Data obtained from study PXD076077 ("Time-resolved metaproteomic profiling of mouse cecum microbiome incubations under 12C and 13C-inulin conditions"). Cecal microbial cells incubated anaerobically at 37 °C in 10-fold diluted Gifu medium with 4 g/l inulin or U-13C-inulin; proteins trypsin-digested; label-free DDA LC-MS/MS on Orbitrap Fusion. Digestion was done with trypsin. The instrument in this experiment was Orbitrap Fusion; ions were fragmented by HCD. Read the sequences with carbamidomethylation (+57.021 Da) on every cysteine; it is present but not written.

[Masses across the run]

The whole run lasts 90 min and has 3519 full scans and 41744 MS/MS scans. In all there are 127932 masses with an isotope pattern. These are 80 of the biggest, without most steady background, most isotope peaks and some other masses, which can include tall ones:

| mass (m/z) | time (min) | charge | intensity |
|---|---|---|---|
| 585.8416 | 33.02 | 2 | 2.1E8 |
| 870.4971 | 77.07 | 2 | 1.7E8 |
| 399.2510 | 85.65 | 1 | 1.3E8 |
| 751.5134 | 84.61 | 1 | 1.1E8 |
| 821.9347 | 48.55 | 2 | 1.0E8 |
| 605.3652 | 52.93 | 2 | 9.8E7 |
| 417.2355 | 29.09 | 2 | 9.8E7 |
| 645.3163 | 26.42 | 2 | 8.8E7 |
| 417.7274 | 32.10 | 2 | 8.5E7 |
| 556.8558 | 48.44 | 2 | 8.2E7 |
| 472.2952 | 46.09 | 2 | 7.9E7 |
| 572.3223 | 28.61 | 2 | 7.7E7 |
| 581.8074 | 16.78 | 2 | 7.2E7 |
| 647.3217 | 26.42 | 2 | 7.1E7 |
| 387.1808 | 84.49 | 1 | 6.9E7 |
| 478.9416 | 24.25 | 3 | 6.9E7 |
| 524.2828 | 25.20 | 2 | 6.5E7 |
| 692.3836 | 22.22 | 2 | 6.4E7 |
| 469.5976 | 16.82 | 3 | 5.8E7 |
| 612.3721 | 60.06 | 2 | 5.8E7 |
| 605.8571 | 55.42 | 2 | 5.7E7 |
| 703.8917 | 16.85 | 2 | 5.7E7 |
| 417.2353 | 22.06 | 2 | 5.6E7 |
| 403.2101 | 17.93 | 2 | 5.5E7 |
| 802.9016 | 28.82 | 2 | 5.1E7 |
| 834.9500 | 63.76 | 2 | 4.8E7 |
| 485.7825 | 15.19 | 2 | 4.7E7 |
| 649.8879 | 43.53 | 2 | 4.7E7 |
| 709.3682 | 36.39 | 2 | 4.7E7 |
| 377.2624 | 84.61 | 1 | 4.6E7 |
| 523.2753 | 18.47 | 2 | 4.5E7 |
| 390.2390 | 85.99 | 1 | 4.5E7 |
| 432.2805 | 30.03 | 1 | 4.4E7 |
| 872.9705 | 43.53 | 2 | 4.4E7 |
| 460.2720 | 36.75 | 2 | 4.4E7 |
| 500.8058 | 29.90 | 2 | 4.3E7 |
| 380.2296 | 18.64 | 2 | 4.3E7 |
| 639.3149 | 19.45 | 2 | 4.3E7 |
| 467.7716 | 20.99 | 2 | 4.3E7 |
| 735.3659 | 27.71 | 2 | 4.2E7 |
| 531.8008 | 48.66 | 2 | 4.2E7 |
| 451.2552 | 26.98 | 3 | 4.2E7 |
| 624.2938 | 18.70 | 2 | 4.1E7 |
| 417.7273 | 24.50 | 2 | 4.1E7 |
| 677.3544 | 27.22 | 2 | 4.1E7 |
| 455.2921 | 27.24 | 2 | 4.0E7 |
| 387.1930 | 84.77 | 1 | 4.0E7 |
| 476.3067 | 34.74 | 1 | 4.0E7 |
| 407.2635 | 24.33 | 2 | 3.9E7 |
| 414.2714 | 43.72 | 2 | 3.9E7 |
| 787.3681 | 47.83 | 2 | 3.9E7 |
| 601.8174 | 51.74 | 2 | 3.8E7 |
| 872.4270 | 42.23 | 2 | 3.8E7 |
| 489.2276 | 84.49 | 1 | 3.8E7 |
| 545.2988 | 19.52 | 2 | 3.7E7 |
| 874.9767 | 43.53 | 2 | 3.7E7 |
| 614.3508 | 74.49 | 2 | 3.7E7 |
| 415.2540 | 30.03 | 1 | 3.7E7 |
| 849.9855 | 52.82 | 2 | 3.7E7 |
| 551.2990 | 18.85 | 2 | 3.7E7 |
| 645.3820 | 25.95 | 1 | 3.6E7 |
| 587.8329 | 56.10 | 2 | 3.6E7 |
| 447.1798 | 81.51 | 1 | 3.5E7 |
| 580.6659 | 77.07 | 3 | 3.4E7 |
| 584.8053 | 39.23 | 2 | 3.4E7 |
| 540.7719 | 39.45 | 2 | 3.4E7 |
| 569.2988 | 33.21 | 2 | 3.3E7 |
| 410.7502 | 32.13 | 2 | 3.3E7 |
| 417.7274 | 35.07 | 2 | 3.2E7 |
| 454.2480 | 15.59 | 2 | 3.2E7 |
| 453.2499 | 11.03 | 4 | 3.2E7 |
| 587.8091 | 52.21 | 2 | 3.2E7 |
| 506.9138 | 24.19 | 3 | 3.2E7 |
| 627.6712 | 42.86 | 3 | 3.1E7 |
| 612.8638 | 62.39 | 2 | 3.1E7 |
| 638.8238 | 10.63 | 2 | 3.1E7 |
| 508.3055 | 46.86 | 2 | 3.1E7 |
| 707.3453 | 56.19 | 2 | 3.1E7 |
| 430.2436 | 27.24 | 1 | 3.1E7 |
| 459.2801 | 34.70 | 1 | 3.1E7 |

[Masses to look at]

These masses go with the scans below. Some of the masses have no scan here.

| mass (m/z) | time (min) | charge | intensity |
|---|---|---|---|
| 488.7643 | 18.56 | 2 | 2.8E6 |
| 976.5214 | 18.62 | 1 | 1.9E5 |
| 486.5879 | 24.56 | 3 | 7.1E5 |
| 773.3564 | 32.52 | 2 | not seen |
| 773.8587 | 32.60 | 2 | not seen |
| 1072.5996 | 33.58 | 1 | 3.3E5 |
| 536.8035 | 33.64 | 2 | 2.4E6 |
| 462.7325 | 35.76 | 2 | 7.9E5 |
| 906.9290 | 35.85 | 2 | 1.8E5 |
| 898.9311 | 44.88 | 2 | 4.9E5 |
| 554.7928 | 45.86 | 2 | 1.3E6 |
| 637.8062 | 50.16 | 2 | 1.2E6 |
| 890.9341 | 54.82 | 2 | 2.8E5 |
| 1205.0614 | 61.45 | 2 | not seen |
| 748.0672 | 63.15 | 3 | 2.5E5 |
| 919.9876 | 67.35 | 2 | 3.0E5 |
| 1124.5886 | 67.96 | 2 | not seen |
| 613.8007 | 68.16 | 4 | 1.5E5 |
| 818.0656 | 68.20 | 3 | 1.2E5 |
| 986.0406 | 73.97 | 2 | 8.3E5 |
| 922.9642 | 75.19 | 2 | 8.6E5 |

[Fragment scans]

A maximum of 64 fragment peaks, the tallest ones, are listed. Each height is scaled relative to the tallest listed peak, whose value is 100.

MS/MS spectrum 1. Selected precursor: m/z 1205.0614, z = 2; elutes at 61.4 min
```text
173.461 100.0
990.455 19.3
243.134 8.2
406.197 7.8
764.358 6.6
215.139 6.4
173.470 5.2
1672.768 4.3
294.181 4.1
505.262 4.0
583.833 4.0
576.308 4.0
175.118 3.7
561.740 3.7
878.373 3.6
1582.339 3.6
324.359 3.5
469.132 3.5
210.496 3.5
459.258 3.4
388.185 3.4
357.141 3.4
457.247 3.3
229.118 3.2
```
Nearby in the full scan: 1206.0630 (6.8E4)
Assignments: 294.181 is y2 +FK; 457.247 is y3 +Y; 764.358 is y6 +GSY; 990.455 is y8 +PE; 243.134 is b2 +EL; 406.197 is b3 +Y; 505.262 is b4 +V; 576.308 is b5 +A; 388.185 is b3-H2O; 215.139 is a2
Possible sequences:
* ELYVAETDQQELPEGSYYFK - 0.90

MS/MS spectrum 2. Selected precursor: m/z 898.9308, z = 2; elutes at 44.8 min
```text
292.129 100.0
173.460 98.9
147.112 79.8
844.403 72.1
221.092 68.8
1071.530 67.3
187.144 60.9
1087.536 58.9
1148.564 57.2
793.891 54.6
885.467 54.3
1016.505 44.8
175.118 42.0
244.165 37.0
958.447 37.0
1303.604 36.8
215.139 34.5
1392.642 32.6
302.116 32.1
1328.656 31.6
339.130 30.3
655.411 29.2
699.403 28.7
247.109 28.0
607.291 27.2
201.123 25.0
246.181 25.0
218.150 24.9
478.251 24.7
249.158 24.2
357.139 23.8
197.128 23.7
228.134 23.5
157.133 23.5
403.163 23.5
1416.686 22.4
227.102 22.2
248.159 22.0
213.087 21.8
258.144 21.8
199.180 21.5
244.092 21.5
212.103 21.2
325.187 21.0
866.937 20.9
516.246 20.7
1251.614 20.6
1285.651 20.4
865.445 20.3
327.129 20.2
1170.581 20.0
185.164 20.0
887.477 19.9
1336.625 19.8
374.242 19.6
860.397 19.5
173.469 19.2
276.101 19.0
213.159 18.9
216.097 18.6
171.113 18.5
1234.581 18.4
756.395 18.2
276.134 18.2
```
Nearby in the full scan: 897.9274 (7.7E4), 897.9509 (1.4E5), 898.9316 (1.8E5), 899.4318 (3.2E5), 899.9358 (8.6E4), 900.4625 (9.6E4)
Assignments: 147.112 is y1 +K; 246.181 is y2 +V; 699.403 is y7; 885.467 is y9 +GE; 1016.505 is y10 +M; 1087.536 is y11 +A; 1234.581 is y12 +M(+15.99); 1392.642 is y14 +GT; 221.092 is b2 +YG; 292.129 is b3 +A; 1170.581 is y12-CH4SO; 1328.656 is y14-CH4SO; 212.103 is int. GGP; 244.092 is int. GEG
Possible sequences:
* YGALGTM(+15.99)AMGEGGPELVK - 0.99

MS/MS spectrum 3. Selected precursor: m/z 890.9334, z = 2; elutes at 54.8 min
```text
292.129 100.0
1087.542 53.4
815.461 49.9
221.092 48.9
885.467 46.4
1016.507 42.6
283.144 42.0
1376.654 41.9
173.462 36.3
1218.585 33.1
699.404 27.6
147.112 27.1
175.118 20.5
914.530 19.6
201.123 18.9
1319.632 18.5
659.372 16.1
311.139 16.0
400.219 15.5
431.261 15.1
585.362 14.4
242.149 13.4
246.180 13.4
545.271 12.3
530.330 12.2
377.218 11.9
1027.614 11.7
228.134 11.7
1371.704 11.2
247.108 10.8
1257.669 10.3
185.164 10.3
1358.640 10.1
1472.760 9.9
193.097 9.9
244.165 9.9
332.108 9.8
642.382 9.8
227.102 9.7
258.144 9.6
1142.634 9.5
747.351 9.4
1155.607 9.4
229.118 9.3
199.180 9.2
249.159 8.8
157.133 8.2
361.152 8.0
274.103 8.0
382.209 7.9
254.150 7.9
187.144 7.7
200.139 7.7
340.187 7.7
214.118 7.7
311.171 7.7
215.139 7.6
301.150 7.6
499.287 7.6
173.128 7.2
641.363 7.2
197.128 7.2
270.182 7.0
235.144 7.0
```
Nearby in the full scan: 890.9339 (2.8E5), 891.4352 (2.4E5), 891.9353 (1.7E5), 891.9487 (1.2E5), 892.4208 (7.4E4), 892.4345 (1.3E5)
Compared with scan 2, this peptide measures about 15.99 Da lighter. Recurring here: that scan's b2, b3, y1, y2, y7, y9, y10 and y11. Shifted by that mass: scan 2's y12 to 1218.585, y14 to 1376.654.
Assignments: 147.112 is y1 +K; 246.180 is y2 +V; 585.362 is y5 +PEL; 642.382 is y6 +G; 699.404 is y7 +G; 885.467 is y9 +GE; 1016.507 is y10 +M; 1087.542 is y11 +A; 1218.585 is y12 +M; 1319.632 is y13 +T; 1376.654 is y14 +G; 221.092 is b2 +YG; 292.129 is b3 +A; 1358.640 is y14-H2O; 545.271 is b6-H2O; 747.351 is b8-H2O; 193.097 is a2; 227.102 is int. PE; 242.149 is int. GAL; 340.187 is int. PEL; 361.152 is int. GTMA
Possible sequences:
* YGALGTMAMGEGGPELVK - 0.99

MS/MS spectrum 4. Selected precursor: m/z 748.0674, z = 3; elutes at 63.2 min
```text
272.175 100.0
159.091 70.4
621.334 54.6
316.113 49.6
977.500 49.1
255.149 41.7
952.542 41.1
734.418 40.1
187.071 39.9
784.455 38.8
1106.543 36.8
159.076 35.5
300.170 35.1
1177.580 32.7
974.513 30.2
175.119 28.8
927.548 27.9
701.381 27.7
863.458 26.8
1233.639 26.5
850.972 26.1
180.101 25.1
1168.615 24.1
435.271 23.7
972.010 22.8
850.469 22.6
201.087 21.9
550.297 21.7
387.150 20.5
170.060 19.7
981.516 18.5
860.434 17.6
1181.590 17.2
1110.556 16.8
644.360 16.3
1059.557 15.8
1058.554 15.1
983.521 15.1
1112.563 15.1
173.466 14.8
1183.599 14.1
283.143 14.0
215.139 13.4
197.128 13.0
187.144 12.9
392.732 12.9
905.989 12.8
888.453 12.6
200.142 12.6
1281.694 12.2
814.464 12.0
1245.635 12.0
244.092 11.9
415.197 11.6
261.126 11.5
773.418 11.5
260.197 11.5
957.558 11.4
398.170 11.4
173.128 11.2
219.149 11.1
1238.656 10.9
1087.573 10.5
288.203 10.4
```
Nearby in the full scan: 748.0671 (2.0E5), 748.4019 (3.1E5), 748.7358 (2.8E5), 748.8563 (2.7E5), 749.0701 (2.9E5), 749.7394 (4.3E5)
Assignments: 260.197 is y2 +IK; 784.455 is y7; 392.732 is y7(2+); 952.542 is y9 +PA; 1168.615 is y11 +SE; 1281.694 is y12 +L; 850.469 is y16(2+); 972.010 is y18(2+) +DQ; 300.170 is b2 +WL; 415.197 is b3 +D; 905.989 is y17-NH3(2+); 272.175 is a2; 435.271 is int. IAHL; 159.091 is imm W; 850.972 is y16(2+) 13C
Possible sequences:
* WLDQPIAHLSEPAPIENAIK - 0.90

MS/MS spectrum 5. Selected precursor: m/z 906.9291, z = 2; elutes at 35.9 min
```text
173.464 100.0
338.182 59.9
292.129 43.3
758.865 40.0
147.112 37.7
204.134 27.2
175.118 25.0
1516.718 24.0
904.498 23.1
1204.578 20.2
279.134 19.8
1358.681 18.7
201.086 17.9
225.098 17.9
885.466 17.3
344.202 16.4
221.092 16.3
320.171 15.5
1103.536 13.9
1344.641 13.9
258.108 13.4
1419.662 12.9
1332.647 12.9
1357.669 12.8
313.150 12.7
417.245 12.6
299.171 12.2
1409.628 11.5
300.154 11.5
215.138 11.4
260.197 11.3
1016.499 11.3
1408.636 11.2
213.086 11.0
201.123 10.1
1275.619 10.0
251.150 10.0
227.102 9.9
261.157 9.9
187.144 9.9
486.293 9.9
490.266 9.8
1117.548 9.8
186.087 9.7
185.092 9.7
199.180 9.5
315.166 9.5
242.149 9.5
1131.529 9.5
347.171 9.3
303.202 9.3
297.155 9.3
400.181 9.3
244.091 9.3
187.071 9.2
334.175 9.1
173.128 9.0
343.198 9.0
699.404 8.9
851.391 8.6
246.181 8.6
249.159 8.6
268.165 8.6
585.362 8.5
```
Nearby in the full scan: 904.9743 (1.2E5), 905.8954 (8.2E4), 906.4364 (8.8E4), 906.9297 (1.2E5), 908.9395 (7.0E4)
Compared with scan 2, this peptide measures about 16.00 Da heavier. Recurring here: scan 2's b2, b3, y1, y2, y7 and y9. Shifted by that mass: that scan's y11 to 1103.536, y14 to 1408.636.
Assignments: 147.112 is y1 +K; 246.181 is y2 +V; 585.362 is y5 +PEL; 699.404 is y7 +GG; 885.466 is y9 +GE; 1103.536 is y11 +AM(+15.99); 1408.636 is y14 +GTM(+15.99); 221.092 is b2 +YG; 292.129 is b3 +A; 1344.641 is y14-CH4SO; 1409.628 is y14 13C
Possible sequences:
* YGALGTM(+15.99)AM(+15.99)GEGGPELVK - 0.98

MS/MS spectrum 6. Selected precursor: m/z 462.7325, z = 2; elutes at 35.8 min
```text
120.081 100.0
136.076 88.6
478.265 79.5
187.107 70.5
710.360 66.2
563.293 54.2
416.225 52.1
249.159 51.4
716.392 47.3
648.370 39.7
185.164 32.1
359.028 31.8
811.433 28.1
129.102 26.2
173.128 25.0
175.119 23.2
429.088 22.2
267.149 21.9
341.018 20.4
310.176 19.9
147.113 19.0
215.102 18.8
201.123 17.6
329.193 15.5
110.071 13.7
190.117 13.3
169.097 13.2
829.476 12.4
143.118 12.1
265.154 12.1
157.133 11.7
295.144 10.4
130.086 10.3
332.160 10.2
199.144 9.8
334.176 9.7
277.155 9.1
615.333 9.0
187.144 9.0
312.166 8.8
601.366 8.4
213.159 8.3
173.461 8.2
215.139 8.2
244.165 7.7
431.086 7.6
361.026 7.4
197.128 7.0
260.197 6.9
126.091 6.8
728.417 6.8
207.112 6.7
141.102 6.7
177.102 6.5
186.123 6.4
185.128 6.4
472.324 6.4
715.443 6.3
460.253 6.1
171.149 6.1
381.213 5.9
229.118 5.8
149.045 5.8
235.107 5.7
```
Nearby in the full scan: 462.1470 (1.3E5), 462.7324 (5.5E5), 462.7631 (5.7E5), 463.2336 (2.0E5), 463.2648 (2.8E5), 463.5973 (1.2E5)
Assignments: 175.119 is y1 +R; 329.193 is y3 +PG; 416.225 is y4 +S; 563.293 is y5 +F; 710.360 is y6 +F; 215.102 is b2 +DV; 312.166 is y3-NH3; 187.107 is a2; 334.176 is a3; 332.160 is int. FSP; 120.081 is imm F
Possible sequences:
* DVFFSPGR - 0.99

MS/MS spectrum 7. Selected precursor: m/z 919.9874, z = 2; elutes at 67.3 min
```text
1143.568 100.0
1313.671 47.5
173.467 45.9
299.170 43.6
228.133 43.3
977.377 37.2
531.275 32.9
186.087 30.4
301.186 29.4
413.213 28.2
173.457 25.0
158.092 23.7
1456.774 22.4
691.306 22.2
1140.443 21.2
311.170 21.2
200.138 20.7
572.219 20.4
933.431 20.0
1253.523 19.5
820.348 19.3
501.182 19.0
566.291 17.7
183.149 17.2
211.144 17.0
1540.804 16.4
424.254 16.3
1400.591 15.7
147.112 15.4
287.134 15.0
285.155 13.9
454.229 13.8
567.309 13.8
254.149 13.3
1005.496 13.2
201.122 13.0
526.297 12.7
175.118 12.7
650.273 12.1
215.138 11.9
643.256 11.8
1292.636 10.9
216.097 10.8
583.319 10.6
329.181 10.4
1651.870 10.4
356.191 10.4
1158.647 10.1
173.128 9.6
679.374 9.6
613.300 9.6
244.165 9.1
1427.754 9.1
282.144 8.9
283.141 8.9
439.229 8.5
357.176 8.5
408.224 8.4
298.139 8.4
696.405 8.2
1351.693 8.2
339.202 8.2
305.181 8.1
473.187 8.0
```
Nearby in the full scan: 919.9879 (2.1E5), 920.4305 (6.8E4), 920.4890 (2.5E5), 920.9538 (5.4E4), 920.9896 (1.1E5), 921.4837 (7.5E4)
Assignments: 147.112 is y1 +K; 305.181 is y3 +AS; 531.275 is y5 +PE; 691.306 is y6 +C; 820.348 is y7 +E; 933.431 is y8 +I; 1143.568 is y10 +PI; 1313.671 is y12 +GL; 1540.804 is y14 +NI; 186.087 is b2 +NA; 299.170 is b3 +I; 413.213 is b4 +N; 526.297 is b5 +I; 583.319 is b6 +G; 696.405 is b7 +L; 282.144 is b3-NH3; 566.291 is b6-NH3; 679.374 is b7-NH3; 158.092 is a2; 183.149 is int. LP-CO; 200.138 is int. IN-CO; 211.144 is int. LP; 228.133 is int. IN; 285.155 is int. NIG; 298.139 is int. PEA; 613.300 is int. PIIEC
Possible sequences:
* NAINIGLPIIECPEASK - 0.99

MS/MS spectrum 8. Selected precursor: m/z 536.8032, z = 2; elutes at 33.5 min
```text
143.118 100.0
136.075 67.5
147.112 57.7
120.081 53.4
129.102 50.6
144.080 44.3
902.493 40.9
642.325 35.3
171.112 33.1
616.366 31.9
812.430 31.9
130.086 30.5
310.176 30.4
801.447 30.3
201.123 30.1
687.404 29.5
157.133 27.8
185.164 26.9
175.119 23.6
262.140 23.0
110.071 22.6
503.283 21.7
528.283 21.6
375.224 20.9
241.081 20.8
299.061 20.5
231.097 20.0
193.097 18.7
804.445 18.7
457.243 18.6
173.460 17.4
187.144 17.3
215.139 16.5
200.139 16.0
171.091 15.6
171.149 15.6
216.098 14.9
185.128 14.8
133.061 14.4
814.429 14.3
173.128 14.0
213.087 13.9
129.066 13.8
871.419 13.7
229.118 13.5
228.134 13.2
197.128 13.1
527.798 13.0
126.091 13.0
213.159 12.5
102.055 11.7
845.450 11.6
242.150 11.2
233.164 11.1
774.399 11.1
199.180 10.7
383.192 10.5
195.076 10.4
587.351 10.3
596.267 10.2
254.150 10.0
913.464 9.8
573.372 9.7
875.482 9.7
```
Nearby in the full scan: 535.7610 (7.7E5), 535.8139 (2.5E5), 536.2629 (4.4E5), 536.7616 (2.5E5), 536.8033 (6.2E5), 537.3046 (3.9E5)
Assignments: 147.112 is y1 +K; 262.140 is y2 +D; 375.224 is y3 +I; 503.283 is y4 +Q; 616.366 is y5 +L; 687.404 is y6 +A; 801.447 is y7 +N; 902.493 is y8 +T; 171.112 is b2 +GL; 457.243 is b5 +TNA; 129.102 is y1-H2O; 130.086 is y1-NH3; 254.150 is b3-H2O; 143.118 is a2; 527.798 is prec-H2O(2+)
Possible sequences:
* GLTNALQIDK - 0.99

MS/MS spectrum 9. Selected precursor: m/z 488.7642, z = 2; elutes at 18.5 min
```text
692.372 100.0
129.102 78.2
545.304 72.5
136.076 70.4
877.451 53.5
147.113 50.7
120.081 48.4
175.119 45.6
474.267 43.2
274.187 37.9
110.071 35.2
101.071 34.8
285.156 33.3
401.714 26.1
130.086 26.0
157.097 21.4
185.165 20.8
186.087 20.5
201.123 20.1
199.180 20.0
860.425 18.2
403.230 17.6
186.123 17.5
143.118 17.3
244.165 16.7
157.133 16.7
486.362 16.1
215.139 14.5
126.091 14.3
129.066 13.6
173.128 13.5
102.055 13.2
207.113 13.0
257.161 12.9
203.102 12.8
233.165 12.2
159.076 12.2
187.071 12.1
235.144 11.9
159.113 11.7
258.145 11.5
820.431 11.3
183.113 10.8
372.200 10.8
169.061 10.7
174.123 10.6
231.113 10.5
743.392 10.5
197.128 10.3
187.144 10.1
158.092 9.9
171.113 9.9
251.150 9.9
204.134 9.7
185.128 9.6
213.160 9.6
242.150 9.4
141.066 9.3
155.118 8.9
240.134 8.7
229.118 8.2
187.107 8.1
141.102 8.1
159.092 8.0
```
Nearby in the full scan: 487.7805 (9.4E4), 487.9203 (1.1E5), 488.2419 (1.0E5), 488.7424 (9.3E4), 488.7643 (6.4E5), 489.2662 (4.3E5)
Assignments: 175.119 is y1 +R; 274.187 is y2 +V; 403.230 is y3 +E; 474.267 is y4 +A; 545.304 is y5 +A; 692.372 is y6 +F; 820.431 is y7 +Q; 877.451 is y8 +G; 157.097 is b2 +VG; 285.156 is b3 +Q; 158.092 is y1-NH3; 401.714 is y7-H2O(2+); 860.425 is y8-NH3; 129.102 is a2; 257.161 is a3; 186.087 is int. GQ; 201.123 is int. EV-CO; 229.118 is int. EV; 101.071 is imm Q; 102.055 is imm E; 120.081 is imm F
Possible sequences:
* VGQFAAEVR - 0.99

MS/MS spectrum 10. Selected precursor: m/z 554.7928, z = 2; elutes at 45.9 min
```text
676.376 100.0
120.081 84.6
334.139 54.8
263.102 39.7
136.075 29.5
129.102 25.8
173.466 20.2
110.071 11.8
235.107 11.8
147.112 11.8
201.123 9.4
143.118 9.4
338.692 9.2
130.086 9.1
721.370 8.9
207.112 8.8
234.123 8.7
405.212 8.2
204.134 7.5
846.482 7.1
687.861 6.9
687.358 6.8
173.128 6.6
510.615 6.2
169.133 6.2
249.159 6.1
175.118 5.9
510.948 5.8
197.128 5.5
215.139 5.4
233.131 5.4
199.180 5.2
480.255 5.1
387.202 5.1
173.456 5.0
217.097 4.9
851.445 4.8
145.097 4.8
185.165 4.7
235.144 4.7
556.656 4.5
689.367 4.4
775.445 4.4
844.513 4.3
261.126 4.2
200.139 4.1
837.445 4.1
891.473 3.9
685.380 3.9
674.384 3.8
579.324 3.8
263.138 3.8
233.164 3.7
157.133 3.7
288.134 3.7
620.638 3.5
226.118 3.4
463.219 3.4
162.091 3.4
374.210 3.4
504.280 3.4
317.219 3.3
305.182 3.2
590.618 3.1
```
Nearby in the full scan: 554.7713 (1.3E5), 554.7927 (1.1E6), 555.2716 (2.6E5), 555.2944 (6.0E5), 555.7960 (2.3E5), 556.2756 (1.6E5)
Assignments: 175.118 is y1 +R; 480.255 is y4 +FTG; 579.324 is y5 +V; 676.376 is y6 +P; 338.692 is y6(2+); 775.445 is y7 +V; 846.482 is y8 +A; 263.102 is b2 +FD; 334.139 is b3 +A; 235.107 is a2; 169.133 is int. VP-CO; 197.128 is int. VP; 405.212 is int. VFTG; 120.081 is imm F
Possible sequences:
* FDAVPVFTGR - 0.99

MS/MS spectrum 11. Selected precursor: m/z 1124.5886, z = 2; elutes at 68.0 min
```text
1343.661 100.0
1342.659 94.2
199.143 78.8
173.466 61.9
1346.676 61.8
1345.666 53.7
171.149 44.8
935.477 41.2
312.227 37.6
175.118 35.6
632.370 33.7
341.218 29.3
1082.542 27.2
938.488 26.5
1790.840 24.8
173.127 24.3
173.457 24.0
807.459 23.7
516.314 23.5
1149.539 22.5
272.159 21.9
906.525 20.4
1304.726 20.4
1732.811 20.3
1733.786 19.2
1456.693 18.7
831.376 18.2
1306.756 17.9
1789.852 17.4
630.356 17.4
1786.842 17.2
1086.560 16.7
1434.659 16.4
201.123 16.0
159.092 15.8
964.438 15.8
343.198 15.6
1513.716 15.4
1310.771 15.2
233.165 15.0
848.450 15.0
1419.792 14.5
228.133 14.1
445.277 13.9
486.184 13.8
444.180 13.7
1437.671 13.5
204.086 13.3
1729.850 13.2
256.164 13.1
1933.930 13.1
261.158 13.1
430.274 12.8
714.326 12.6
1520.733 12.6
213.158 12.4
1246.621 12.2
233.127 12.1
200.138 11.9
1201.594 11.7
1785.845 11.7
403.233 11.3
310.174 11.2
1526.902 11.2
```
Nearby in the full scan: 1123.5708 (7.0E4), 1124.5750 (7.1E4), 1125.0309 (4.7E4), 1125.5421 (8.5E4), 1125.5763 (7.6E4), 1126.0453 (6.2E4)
Assignments: 175.118 is y1 +R; 430.274 is y4 +AAL; 632.370 is y6 +TT; 848.450 is y8 +TD; 935.477 is y9 +S; 1082.542 is y10 +F; 1342.659 is y12 +PY; 213.158 is b2 +IV; 1343.661 is y12 13C
Possible sequences:
* IVIFAGGTGSPYFSTDTTAALR via the M+3 peak - 0.90

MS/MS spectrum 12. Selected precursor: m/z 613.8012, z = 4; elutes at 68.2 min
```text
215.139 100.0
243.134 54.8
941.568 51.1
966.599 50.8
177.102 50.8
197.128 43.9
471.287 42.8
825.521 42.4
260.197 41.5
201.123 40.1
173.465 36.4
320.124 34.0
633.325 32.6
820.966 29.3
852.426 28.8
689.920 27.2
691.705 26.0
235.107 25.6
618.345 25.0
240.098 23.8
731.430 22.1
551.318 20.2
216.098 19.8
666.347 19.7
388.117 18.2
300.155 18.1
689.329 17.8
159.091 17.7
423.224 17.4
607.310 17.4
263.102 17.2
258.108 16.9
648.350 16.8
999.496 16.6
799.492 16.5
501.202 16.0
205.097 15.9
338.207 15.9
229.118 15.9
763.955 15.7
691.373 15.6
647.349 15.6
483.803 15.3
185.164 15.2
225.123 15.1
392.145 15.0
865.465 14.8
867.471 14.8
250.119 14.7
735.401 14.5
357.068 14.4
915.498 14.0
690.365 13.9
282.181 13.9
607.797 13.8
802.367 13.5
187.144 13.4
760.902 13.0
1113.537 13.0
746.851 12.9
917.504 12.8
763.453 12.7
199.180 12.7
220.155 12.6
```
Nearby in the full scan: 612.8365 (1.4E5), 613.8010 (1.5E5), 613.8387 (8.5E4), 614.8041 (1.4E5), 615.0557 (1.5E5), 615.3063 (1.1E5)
Assignments: 423.224 is y3 +FEK; 551.318 is y4 +K; 666.347 is y5 +D; 852.426 is y6 +W; 999.496 is y7 +F; 1113.537 is y8 +N; 607.797 is y9(2+) +T; 689.329 is y10(2+) +Y; 633.325 is b5; 159.091 is imm W
Possible sequences:
* IKDFELSQNYTNFWDKFEK - 0.90

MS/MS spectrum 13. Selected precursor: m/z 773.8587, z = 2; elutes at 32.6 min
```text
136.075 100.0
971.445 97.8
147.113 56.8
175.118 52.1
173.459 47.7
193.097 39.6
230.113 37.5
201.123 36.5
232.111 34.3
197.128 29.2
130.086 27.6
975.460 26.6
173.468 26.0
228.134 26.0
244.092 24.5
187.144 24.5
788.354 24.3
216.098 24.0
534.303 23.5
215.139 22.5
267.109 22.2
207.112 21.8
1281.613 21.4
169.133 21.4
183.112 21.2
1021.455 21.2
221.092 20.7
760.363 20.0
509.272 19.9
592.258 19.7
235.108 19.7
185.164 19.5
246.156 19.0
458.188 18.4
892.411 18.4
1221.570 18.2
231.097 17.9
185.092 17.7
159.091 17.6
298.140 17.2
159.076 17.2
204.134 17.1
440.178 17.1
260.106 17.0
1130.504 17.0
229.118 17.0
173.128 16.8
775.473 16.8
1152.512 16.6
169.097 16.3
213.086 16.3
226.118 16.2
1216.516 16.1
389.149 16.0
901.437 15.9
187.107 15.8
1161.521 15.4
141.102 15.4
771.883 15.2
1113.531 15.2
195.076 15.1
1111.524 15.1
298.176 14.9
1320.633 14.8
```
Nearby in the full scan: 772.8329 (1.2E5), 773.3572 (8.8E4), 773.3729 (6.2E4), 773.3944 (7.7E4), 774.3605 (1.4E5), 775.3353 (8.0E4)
Assignments: 147.113 is y1 +K; 509.272 is y5; 971.445 is y9; 159.076 is b2 +TG; 130.086 is y1-NH3; 458.188 is b5-H2O; 136.075 is imm Y
Possible sequences:
* TGSTEVPDSYGFGTK via the M+1 peak - 0.55

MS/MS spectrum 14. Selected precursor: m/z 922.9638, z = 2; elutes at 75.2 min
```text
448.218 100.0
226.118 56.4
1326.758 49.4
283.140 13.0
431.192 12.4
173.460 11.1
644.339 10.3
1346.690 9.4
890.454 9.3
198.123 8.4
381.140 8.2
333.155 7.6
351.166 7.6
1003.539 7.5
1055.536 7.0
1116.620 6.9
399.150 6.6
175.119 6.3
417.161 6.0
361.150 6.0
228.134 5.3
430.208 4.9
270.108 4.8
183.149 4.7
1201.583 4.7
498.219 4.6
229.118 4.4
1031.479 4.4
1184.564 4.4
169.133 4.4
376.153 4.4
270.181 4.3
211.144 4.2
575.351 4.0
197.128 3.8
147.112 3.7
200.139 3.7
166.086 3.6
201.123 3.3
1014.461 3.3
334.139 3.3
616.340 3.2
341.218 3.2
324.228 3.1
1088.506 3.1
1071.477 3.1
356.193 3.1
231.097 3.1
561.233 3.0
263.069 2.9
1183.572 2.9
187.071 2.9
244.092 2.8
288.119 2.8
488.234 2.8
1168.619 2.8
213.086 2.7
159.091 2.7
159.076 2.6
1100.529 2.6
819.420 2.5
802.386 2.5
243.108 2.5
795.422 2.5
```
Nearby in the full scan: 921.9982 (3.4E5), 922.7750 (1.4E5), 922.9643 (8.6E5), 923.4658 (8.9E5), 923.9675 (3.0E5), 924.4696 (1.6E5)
Assignments: 166.086 is y1 +F; 351.166 is y3 +QG; 448.218 is y4 +P; 644.339 is y6 +PV; 243.108 is b3 +GAN; 356.193 is b4 +L; 1031.479 is b10; 1088.506 is b11 +G; 1201.583 is b12 +L; 333.155 is y3-H2O; 334.139 is y3-NH3; 430.208 is y4-H2O; 431.192 is y4-NH3; 1014.461 is b10-NH3; 1071.477 is b11-NH3; 1183.572 is b12-H2O; 1184.564 is b12-NH3; 283.140 is int. PQG
Possible sequences:
* GANLAEM(+15.99)TNLGLPVPQGF - 0.45
* GANLAEM(+15.99)TNIGLPVPQGF - 0.45
Mass alone cannot separate the I and L versions.

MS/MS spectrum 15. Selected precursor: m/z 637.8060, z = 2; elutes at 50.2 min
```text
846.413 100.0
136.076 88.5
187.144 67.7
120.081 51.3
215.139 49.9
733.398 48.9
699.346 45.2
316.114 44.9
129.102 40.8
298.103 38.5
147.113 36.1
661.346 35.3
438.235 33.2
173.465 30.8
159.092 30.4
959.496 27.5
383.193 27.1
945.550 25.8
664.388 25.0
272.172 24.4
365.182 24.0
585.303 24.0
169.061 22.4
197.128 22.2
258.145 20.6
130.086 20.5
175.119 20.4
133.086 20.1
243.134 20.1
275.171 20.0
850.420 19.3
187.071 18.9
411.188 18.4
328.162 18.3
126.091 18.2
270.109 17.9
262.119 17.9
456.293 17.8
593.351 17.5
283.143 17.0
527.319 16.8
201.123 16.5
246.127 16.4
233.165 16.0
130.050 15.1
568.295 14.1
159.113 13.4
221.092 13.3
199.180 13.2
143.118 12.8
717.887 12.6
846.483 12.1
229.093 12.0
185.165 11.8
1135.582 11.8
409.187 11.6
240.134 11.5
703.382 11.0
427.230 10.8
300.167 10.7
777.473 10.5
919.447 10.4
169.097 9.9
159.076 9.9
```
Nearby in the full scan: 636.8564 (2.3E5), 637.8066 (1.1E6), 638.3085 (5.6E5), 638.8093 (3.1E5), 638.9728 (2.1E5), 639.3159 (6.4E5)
Assignments: 147.113 is y1 +K; 275.171 is y2 +Q; 438.235 is y3 +Y; 585.303 is y4 +F; 699.346 is y5 +N; 846.413 is y6 +F; 959.496 is y7 +I; 187.071 is b2 +EG; 316.114 is b3 +E; 129.102 is y1-H2O; 130.086 is y1-NH3; 258.145 is y2-NH3; 169.061 is b2-H2O; 298.103 is b3-H2O; 411.188 is b4-H2O; 159.076 is a2; 409.187 is int. FNF; 120.081 is imm F; 136.076 is imm Y
Possible sequences:
* EGEIFNFYQK - 0.99

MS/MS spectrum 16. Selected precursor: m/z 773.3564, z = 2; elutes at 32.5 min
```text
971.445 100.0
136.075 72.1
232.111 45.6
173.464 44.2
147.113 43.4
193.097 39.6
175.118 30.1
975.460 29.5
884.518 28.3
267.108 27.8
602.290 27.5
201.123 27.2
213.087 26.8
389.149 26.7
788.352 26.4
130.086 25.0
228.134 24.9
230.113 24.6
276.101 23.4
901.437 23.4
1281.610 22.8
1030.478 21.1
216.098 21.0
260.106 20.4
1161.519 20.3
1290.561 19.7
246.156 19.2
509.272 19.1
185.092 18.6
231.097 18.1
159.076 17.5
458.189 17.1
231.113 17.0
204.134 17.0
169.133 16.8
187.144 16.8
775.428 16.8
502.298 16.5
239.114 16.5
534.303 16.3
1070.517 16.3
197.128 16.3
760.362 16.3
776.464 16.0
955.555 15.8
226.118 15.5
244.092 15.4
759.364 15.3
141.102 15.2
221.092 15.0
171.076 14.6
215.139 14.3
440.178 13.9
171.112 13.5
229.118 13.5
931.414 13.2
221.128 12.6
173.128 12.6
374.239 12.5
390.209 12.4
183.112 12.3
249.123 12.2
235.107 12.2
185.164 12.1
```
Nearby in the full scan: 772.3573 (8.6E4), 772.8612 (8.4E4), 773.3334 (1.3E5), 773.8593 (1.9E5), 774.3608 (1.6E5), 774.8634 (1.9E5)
Assignments: 147.113 is y1 +K; 509.272 is y5; 759.364 is y7 +SY; 971.445 is y9 +PD; 1070.517 is y10 +V; 159.076 is b2 +TG; 130.086 is y1-NH3; 458.189 is b5-H2O; 136.075 is imm Y
Possible sequences:
* TGSTEVPDSYGFGTK - 0.90

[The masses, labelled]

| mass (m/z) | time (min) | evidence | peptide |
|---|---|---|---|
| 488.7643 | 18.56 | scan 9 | VGQFAAEVR |
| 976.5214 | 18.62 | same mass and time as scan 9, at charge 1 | VGQFAAEVR |
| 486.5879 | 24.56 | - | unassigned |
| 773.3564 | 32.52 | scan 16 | TGSTEVPDSYGFGTK |
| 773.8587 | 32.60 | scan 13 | TGSTEVPDSYGFGTK via the M+1 peak (uncertain) |
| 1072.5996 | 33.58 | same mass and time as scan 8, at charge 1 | GLTNALQIDK |
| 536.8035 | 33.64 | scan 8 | GLTNALQIDK |
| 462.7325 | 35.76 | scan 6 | DVFFSPGR |
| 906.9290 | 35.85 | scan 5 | YGALGTM(+15.99)AM(+15.99)GEGGPELVK |
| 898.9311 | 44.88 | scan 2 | YGALGTM(+15.99)AMGEGGPELVK |
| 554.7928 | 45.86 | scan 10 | FDAVPVFTGR |
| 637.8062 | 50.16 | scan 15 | EGEIFNFYQK |
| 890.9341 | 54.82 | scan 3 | YGALGTMAMGEGGPELVK |
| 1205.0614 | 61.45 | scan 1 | ELYVAETDQQELPEGSYYFK |
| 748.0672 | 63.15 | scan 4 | WLDQPIAHLSEPAPIENAIK |
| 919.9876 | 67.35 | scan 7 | NAINIGLPIIECPEASK |
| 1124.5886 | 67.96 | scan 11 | IVIFAGGTGSPYFSTDTTAALR via the M+3 peak |
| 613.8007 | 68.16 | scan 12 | IKDFELSQNYTNFWDKFEK |
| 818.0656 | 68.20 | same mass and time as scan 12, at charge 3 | IKDFELSQNYTNFWDKFEK |
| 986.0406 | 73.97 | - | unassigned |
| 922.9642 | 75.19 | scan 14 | GANLAEM(+15.99)TNLGLPVPQGF (I or L uncertain) |